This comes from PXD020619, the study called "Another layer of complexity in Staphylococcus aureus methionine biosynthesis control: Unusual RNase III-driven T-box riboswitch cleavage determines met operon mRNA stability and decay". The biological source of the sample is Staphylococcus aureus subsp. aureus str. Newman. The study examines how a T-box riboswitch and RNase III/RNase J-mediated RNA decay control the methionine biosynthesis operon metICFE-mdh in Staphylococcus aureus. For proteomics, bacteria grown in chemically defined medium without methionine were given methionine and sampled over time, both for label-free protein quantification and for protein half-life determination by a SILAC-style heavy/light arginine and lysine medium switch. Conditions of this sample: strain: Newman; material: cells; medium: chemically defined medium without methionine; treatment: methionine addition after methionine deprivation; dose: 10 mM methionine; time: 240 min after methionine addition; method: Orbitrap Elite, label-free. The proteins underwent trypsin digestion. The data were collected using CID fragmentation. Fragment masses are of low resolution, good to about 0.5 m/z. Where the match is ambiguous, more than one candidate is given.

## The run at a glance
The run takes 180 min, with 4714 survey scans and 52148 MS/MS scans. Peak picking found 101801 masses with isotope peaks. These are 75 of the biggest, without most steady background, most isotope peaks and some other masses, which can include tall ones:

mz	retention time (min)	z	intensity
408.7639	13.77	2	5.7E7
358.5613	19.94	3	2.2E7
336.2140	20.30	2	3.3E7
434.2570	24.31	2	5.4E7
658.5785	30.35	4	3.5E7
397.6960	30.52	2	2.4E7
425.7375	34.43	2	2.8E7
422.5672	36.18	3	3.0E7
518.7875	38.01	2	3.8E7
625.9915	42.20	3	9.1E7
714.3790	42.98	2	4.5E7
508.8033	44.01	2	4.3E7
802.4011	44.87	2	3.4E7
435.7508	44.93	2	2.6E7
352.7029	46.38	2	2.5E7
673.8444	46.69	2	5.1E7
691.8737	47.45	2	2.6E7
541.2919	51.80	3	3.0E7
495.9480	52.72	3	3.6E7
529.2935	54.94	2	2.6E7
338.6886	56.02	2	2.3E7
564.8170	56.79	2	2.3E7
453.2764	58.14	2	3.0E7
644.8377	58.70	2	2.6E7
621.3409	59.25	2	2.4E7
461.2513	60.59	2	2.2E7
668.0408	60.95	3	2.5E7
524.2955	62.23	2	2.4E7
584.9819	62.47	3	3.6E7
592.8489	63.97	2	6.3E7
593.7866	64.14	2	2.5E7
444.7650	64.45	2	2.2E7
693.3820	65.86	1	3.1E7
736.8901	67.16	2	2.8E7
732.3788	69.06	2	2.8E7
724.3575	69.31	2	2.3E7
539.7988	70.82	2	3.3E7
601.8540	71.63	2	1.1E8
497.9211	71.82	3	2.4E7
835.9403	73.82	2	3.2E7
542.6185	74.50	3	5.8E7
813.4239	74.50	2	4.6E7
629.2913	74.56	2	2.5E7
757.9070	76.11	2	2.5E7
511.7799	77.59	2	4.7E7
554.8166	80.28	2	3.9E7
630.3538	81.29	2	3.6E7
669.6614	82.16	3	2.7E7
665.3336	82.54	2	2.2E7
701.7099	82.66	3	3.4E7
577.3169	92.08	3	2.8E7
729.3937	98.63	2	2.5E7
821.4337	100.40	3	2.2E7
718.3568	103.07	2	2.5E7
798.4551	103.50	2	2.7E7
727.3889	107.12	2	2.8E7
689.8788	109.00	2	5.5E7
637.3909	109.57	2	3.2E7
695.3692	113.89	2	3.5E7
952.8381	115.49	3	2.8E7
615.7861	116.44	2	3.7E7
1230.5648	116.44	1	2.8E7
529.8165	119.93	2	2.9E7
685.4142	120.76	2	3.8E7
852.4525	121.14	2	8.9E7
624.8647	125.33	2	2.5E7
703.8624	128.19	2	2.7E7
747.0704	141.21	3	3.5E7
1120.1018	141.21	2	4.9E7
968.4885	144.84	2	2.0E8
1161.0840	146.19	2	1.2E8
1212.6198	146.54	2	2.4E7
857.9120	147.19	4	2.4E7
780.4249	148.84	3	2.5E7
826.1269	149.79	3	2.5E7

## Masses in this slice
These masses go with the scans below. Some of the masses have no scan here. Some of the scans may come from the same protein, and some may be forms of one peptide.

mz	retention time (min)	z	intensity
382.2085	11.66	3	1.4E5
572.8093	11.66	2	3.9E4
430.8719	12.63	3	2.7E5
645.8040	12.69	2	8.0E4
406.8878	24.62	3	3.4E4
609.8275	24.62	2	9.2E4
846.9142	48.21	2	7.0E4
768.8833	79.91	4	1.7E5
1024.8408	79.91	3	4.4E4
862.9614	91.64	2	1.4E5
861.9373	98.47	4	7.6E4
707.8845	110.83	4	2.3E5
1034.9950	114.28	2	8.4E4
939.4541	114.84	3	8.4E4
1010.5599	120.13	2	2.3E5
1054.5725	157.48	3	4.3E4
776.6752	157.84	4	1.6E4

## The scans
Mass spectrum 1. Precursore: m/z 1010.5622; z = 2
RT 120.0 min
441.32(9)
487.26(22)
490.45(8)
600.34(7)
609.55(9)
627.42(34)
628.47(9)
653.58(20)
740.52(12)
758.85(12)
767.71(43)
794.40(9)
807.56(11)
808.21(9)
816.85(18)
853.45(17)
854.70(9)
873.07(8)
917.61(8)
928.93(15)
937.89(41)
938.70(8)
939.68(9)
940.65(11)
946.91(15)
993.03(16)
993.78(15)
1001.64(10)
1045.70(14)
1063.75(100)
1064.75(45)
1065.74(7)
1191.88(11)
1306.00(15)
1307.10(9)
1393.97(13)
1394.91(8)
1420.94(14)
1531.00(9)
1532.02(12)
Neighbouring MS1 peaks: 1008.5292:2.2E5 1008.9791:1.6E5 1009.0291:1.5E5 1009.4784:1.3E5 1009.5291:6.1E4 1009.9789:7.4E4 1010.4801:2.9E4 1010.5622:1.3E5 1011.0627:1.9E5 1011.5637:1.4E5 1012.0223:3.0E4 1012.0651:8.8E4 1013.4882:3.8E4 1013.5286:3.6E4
Ranked matches:
1. [Gln->pyro-Glu]-QFLDLDNKPILIHTLEK (confidence 0.70)
2. [Gln->pyro-Glu]-QFLDIDNKPILIHTIEK (confidence 0.30)
Leucine and isoleucine cannot be told apart here.
Source protein: Ribitol-5-phosphate cytidylyltransferase 1 (tarI1, Q99WW8) (or a close relative)
Matched peaks for the leading candidate: b(4) 487.26; y(4) 490.45; b(5) 600.34; y(5) 627.42; y(5) M+1 628.47; y(11)++ 653.58; y(6) 740.52; y(13)++ 767.71; y(7) 853.45; b(16)++ 937.89; precursor-H2O++ 1001.64; y(9)-H2O 1045.70; y(9) 1063.75; y(9) M+1 1064.75; y(10) 1191.88; y(11) 1306.00; y(11) M+1 1307.10; b(12) 1393.97; b(12) M+1 1394.91; y(12) 1420.94; b(13) 1531.00

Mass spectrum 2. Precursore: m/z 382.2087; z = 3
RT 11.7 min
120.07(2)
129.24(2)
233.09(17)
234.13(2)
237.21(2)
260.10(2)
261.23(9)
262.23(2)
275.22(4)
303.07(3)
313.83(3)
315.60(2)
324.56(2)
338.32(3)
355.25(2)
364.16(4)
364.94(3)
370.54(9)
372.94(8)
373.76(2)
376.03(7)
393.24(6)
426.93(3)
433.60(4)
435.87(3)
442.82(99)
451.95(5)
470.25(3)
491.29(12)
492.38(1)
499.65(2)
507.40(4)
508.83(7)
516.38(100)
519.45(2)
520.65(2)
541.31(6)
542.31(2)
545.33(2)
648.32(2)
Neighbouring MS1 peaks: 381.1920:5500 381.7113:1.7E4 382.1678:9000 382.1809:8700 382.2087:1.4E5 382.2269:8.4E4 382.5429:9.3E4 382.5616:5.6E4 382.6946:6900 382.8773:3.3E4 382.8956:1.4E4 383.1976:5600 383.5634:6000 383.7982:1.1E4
Ranked matches:
1. IFVHESERK (confidence 0.99)
Source protein: Conserved virulence factor B (cvfB, Q99U93)
Matched peaks: Imm-F 120.07; a(2) 233.09; b(2) 261.23; b(5)++ 313.83; y(6)++ 393.24; y(7)++ 442.82; y(8)++ 516.38; y(4) 519.45; y(5) 648.32

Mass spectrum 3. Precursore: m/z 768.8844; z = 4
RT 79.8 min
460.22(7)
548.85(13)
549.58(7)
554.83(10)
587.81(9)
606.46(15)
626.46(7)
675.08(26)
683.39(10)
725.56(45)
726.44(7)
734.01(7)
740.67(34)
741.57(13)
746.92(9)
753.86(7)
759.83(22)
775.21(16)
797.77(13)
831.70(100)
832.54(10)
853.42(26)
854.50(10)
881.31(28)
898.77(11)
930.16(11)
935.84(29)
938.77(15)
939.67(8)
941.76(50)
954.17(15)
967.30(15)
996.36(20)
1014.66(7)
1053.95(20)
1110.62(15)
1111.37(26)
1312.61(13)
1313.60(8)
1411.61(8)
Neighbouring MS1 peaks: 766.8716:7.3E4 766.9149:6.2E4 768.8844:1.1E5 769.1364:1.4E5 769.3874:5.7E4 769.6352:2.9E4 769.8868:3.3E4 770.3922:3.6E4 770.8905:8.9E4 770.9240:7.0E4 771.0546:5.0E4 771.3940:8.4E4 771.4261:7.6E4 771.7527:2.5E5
Ranked matches:
1. HIESTN[Deamidated]GINDDDVIVTHDAVRPFLTHR (confidence 0.90)
Source protein: Ribitol-5-phosphate cytidylyltransferase 1 (tarI1, Q99WW8)
Matched peaks: y(9)++ or y(14)-H2O+++ 548.85; y(14)+++ 554.83; y(15)+++ 587.81; y(10)++ 606.46; y(16)+++ 626.46; y(11)++ 675.08; b(6) 683.39; y(12)++ 725.56; y(19)+++ or b(7) 740.67; b(14)-H2O++ 753.86; y(13)++ 775.21; y(21)+++ 797.77; y(14)++ 831.70; b(8) 853.42; b(8) M+1 854.50; y(15)++ 881.31; y(24)+++ 898.77; y(16)++ 938.77; y(25)+++ 941.76; b(9) or b(26)+++ 967.30; y(17)++ 996.36; y(18)++ 1053.95; y(19)++ 1110.62; b(12) 1312.61; b(12) M+1 1313.60; b(13) 1411.61

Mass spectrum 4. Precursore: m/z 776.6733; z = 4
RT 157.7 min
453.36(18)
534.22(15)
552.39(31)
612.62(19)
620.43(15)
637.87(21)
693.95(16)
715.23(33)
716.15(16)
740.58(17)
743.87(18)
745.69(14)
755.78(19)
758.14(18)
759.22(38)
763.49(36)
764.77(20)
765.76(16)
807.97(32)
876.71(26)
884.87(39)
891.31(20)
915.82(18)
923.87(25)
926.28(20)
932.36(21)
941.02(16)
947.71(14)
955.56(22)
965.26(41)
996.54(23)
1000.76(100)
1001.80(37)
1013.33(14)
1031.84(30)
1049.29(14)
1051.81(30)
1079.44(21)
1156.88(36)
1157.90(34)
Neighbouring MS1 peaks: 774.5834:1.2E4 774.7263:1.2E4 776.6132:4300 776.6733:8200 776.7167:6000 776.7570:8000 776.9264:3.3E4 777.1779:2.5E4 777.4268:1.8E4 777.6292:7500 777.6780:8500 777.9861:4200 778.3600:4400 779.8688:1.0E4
Ranked matches:
1. IIKENIQAALEYGAVDTVIDAIDTIVTSK (confidence 0.90)
Source protein: Ribitol-5-phosphate cytidylyltransferase 1 (tarI1, Q99WW8)
Matched peaks: b(11)++ 612.62; y(12)++ 637.87; b(12)++ 693.95; b(14)++ 758.14; y(7) 763.49; y(8) 876.71; b(17)++ 915.82; y(18)++ 941.02; y(9) 947.71; b(18)++ 965.26; b(20)++ 1079.44

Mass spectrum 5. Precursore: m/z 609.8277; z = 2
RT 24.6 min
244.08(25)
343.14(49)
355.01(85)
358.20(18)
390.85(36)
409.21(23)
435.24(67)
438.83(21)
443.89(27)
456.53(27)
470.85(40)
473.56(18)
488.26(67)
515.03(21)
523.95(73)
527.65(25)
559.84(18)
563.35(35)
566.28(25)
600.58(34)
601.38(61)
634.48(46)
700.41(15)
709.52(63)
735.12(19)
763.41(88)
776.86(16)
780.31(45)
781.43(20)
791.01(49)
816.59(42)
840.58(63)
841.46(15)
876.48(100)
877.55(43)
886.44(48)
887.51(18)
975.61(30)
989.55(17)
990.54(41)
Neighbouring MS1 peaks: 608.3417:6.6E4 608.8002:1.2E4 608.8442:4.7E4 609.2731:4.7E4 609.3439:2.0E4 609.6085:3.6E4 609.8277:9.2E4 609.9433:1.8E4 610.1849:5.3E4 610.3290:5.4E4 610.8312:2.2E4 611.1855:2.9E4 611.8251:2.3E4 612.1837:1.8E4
Ranked matches:
1. NEVIEAKPYR (confidence 0.99)
Source protein: Conserved virulence factor B (cvfB, Q99U93)
Matched peaks: b(2) 244.08; b(3) 343.14; y(3) 435.24; y(7)++ 438.83; y(8)++ 488.26; y(4) 563.35; precursor-H2O++ 600.58; y(5) 634.48; y(6) 763.41; y(7) 876.48; y(7) M+1 877.55; y(8) 975.61

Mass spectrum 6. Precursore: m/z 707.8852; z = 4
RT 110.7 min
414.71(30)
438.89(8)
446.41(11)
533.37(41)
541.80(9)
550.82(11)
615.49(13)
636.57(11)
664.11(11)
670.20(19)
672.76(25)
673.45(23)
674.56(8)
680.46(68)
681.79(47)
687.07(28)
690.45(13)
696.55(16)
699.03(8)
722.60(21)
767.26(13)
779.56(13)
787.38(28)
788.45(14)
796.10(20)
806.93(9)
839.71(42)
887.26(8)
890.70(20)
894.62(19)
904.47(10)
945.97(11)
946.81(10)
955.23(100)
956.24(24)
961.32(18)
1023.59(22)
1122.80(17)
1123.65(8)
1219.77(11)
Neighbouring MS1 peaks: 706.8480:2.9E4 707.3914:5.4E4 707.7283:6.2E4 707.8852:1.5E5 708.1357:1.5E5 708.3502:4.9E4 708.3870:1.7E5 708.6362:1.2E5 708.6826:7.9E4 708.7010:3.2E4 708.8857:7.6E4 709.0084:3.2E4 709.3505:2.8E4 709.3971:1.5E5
Ranked matches: no reliable match

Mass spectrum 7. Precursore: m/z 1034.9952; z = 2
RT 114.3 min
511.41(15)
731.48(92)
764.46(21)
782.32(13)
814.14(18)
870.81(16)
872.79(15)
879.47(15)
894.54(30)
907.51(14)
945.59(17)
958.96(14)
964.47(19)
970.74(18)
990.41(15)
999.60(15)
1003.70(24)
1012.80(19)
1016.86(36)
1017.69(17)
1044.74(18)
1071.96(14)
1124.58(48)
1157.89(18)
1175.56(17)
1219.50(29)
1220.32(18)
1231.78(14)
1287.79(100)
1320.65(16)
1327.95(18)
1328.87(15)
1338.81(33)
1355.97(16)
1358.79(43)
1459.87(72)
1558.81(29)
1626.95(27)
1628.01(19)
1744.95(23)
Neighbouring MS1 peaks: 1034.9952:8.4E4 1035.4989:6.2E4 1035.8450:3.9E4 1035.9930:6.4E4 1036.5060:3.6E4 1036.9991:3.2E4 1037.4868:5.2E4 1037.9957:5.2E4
Ranked matches:
1. NPLWVTAYDDYPMQSIR (confidence 0.99)
Source protein: Uncharacterized protein (NWMN_1640, A0A0H3K912)
Matched peaks: b(4) 511.41; y(6) 731.48; b(7)-H2O 764.46; b(7) 782.32; y(7) 894.54; b(8) 945.59; y(9) 1124.58; b(10) 1175.56; y(10) 1287.79; b(11)-H2O 1320.65; b(11) 1338.81; y(11) 1358.79; y(12) 1459.87; y(13) 1558.81; y(14) 1744.95

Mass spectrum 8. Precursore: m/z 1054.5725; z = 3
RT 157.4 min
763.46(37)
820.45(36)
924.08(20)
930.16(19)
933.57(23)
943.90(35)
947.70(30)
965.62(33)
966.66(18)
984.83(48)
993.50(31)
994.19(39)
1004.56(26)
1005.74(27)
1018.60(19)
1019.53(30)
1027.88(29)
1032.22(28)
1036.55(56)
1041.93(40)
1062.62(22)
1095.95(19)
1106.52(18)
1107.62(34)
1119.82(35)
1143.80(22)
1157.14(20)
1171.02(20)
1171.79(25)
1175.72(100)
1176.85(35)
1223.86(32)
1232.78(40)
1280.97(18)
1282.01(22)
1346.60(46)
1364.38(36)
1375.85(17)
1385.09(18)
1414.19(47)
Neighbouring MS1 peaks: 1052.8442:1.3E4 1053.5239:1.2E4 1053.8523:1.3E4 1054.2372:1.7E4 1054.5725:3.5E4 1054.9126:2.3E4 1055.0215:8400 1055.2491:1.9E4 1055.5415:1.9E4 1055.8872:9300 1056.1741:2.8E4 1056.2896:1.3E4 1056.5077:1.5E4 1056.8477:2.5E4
Ranked matches:
1. IIK[Carboxymethyl]ENIQAALEYGAVDTVIDAIDTIVTSK (confidence 0.30)
Source protein: Ribitol-5-phosphate cytidylyltransferase 1 (tarI1, Q99WW8), if the peptide is right
Matched peaks: y(7) 763.46; y(9) 947.70; b(18)++ 994.19; y(19)++ 1005.74; y(10) 1062.62; b(21)++ 1143.80; y(11) 1175.72; y(11) M+1 1176.85; y(13) 1375.85; b(26)++ 1414.19

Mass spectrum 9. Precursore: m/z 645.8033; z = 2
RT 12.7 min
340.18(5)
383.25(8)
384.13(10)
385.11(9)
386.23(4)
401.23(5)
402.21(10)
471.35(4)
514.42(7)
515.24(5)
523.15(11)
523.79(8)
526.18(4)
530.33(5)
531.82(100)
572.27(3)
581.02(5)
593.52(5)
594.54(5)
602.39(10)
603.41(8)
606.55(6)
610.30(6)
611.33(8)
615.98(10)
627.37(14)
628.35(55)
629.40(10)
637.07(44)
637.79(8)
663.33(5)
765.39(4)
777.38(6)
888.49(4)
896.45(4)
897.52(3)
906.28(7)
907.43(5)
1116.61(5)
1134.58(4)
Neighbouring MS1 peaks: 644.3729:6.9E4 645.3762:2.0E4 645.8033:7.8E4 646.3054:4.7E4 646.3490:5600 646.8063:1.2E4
Ranked matches:
1. IDRENHMYGR (confidence 0.99)
Source protein: Conserved virulence factor B (cvfB, Q99U93)
Matched peaks: b(4) 514.42; y(4) 526.18; y(8)++ 531.82; b(5)-H2O 610.30; b(5)-NH3 611.33; b(5) 628.35; b(5) M+1 629.40; precursor-H2O++ 637.07; precursor-NH3++ 637.79; y(5) 663.33; b(6) 765.39; y(6) 777.38; y(7)-H2O 888.49; b(7) 896.45; y(7) 906.28; y(7) M+1 907.43; b(9) 1116.61

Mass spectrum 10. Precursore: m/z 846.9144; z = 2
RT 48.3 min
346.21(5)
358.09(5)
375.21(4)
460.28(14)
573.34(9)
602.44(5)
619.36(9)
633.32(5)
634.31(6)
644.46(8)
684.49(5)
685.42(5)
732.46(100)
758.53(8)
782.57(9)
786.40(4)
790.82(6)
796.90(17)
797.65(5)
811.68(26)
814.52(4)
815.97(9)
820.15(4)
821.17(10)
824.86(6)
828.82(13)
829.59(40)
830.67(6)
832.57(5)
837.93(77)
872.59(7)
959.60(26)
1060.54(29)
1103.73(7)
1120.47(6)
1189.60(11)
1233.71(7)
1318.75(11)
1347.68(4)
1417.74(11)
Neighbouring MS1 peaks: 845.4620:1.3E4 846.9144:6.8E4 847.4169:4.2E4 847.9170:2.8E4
Ranked matches:
1. QFVEETSNNALNQAK (confidence 0.99)
Source protein: BppU N-terminal domain-containing protein (NWMN_0306, A0A0H3K649)
Matched peaks: y(3) 346.21; b(3)-NH3 358.09; b(3) 375.21; y(4) 460.28; y(5) 573.34; b(5) 633.32; y(6) 644.46; y(7) 758.53; b(7) 821.17; precursor-H2O++ 837.93; y(8) 872.59; y(9) 959.60; y(10) 1060.54; b(10) 1120.47; y(11) 1189.60; b(11) 1233.71; y(12) 1318.75; b(12) 1347.68; y(13) 1417.74

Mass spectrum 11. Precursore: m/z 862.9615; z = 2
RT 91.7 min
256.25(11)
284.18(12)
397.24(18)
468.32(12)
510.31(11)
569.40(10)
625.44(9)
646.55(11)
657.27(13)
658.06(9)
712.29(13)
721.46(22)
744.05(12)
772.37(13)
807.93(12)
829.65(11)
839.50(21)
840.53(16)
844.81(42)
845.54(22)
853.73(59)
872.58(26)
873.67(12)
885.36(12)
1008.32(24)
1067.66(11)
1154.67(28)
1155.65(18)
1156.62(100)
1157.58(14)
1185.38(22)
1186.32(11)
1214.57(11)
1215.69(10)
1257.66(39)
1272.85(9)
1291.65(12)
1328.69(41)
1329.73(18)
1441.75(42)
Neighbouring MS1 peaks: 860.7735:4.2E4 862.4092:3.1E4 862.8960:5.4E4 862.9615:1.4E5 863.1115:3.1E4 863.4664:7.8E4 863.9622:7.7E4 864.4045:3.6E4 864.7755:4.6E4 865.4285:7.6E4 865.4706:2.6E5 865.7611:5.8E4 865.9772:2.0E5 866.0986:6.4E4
Ranked matches:
1. [Carbamidomethyl]-IIIATPQQWMTHTK (confidence 0.25)
Source protein: Ribitol-5-phosphate cytidylyltransferase 1 (tarI1, Q99WW8), if the peptide is right
Matched peaks: a(2) 256.25; b(2) 284.18; b(3) 397.24; b(4) 468.32; b(5) 569.40; y(12)++ 721.46; precursor-H2O++ 853.73; y(9) 1156.62; y(9) M+1 1157.58; y(10) 1257.66; y(11) 1328.69; y(11) M+1 1329.73; y(12) 1441.75

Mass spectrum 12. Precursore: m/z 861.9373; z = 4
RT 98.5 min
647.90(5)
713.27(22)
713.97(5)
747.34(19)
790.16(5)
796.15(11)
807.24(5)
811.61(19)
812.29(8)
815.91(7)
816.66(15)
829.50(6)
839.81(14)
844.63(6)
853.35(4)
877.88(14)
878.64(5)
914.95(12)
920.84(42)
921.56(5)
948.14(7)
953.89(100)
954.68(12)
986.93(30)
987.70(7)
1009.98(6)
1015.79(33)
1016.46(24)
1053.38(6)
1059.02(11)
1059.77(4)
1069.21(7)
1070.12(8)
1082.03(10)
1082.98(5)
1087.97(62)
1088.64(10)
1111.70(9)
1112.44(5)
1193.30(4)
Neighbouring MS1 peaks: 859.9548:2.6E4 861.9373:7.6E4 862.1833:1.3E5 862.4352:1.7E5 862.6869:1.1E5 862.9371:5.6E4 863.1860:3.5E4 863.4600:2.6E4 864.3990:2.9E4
Ranked matches:
1. LASESVVENMFTPVHDDNLKNEVIEAKPYR (confidence 0.65)
Source protein: Conserved virulence factor B (cvfB, Q99U93), if the peptide is right
Matched peaks: y(18)+++ 713.27; y(20)+++ 796.15; y(21)+++ 839.81; y(22)+++ 877.88; y(23)+++ 920.84; y(24)+++ 953.89; y(25)+++ 986.93; y(26)+++ 1015.79; y(18)++ 1069.21; y(28)+++ 1087.97; y(20)++ 1193.30

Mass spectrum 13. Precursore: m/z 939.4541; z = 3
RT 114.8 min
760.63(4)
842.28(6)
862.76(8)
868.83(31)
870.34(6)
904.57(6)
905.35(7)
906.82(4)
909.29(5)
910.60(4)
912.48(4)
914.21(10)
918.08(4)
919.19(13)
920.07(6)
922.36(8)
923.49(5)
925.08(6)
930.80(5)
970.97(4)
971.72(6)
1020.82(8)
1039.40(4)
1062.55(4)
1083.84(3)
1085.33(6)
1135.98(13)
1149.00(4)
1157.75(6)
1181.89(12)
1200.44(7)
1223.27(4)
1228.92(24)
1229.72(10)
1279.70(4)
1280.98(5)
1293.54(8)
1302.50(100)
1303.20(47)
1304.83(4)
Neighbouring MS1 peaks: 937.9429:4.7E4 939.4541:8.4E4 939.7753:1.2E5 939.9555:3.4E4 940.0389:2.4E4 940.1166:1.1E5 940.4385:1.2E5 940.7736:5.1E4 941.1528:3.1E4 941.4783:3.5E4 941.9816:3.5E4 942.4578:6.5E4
Ranked matches: none found

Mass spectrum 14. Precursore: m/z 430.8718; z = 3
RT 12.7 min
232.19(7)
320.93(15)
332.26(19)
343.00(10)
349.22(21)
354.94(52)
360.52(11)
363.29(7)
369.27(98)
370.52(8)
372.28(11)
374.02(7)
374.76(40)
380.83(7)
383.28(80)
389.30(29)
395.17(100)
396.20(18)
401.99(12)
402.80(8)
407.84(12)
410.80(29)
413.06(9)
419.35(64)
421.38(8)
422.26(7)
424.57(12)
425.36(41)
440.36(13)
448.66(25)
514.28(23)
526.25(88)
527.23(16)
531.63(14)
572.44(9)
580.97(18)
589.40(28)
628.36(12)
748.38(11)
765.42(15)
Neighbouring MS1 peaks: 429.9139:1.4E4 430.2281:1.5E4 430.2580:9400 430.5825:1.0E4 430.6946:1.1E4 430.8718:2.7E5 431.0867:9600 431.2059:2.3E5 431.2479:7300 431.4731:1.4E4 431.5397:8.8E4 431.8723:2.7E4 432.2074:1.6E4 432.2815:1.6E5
The same neutral mass as scan 9, in a different charge state and at about the same time. Shared peaks include scan 9's b(4), b(5), b(6), y(4) and y(8)++.
Ranked matches:
1. IDRENHMYGR (confidence 0.99)
Source protein: Conserved virulence factor B (cvfB, Q99U93)
Matched peaks: y(2) 232.19; y(5)++ 332.26; y(8)+++ 354.94; b(6)++ 383.28; y(6)++ 389.30; y(3) 395.17; y(3) M+1 396.20; b(7)++ 448.66; b(4) 514.28; y(4) 526.25; y(4) M+1 527.23; y(8)++ 531.63; y(9)++ 589.40; b(5) 628.36; b(6) 765.42

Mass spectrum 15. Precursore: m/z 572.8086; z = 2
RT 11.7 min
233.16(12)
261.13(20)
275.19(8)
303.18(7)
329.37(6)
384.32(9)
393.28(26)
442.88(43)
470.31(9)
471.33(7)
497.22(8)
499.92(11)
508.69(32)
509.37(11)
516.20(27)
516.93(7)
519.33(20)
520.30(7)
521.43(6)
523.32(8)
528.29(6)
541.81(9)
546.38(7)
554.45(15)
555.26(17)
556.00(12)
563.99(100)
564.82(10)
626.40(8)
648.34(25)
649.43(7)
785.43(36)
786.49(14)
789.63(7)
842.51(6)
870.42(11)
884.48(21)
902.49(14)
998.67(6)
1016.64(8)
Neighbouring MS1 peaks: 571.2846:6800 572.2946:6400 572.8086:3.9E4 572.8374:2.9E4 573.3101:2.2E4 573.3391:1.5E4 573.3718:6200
The same neutral mass as scan 2, at another charge and at about the same time. The peaks in common include that scan's b(2), y(4), y(5), y(6)++, y(7)++ and y(8)++.
Ranked matches:
1. IFVHESERK (confidence 0.99)
Source protein: Conserved virulence factor B (cvfB, Q99U93)
Matched peaks: a(2) 233.16; b(2) 261.13; y(2) 303.18; y(6)-H2O++ 384.32; y(6)++ 393.28; y(7)++ 442.88; b(4) 497.22; b(8)++ 499.92; y(8)++ 516.20; y(4) 519.33; y(4) M+1 520.30; precursor-H2O++ 563.99; b(5) 626.40; y(5) 648.34; y(5) M+1 649.43; y(6) 785.43; y(6) M+1 786.49; b(7) 842.51; y(7) 884.48; b(8) 998.67

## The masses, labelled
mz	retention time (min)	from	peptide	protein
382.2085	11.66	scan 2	IFVHESERK	cvfB
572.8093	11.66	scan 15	IFVHESERK	cvfB
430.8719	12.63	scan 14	IDRENHMYGR	cvfB
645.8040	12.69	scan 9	IDRENHMYGR	cvfB
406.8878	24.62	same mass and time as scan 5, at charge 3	NEVIEAKPYR	cvfB
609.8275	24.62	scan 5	NEVIEAKPYR	cvfB
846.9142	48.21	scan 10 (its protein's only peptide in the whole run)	QFVEETSNNALNQAK	BppU N-terminal domain-containing protein (A0A0H3K649) (rests on one peptide)
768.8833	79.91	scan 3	HIESTN[Deamidated]GINDDDVIVTHDAVRPFLTHR	tarI1
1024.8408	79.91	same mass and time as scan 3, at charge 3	HIESTN[Deamidated]GINDDDVIVTHDAVRPFLTHR	tarI1
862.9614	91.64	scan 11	[Carbamidomethyl]-IIIATPQQWMTHTK (only a guess)	tarI1, if the peptide is right
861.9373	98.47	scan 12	LASESVVENMFTPVHDDNLKNEVIEAKPYR (uncertain)	cvfB, if the peptide is right
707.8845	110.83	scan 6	no label	-
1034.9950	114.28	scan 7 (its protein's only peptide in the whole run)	NPLWVTAYDDYPMQSIR	Uncharacterized protein (A0A0H3K912) (rests on one peptide)
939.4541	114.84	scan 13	no label	-
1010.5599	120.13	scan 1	[Gln->pyro-Glu]-QFLDLDNKPILIHTLEK (I or L uncertain)	tarI1 (or a close relative)
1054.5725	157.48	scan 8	IIK[Carboxymethyl]ENIQAALEYGAVDTVIDAIDTIVTSK (only a guess)	tarI1, if the peptide is right
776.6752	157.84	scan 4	IIKENIQAALEYGAVDTVIDAIDTIVTSK	tarI1

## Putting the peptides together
- Scans 1, 3 and 4: 3 peptides of Ribitol-5-phosphate cytidylyltransferase 1 (tarI1, Q99WW8). These scans cover residues 23-39 and 94-149 of its 238 residues. 1 of the peptides could also come from a close relative. Scans 8 and 11 may belong here too.
- Scans 2, 5, 9, 14 and 15: 3 peptides of Conserved virulence factor B (cvfB, Q99U93). These scans cover residues 129-138, 159-168 and 184-192 of its 300 residues. Scan 12 may belong here too.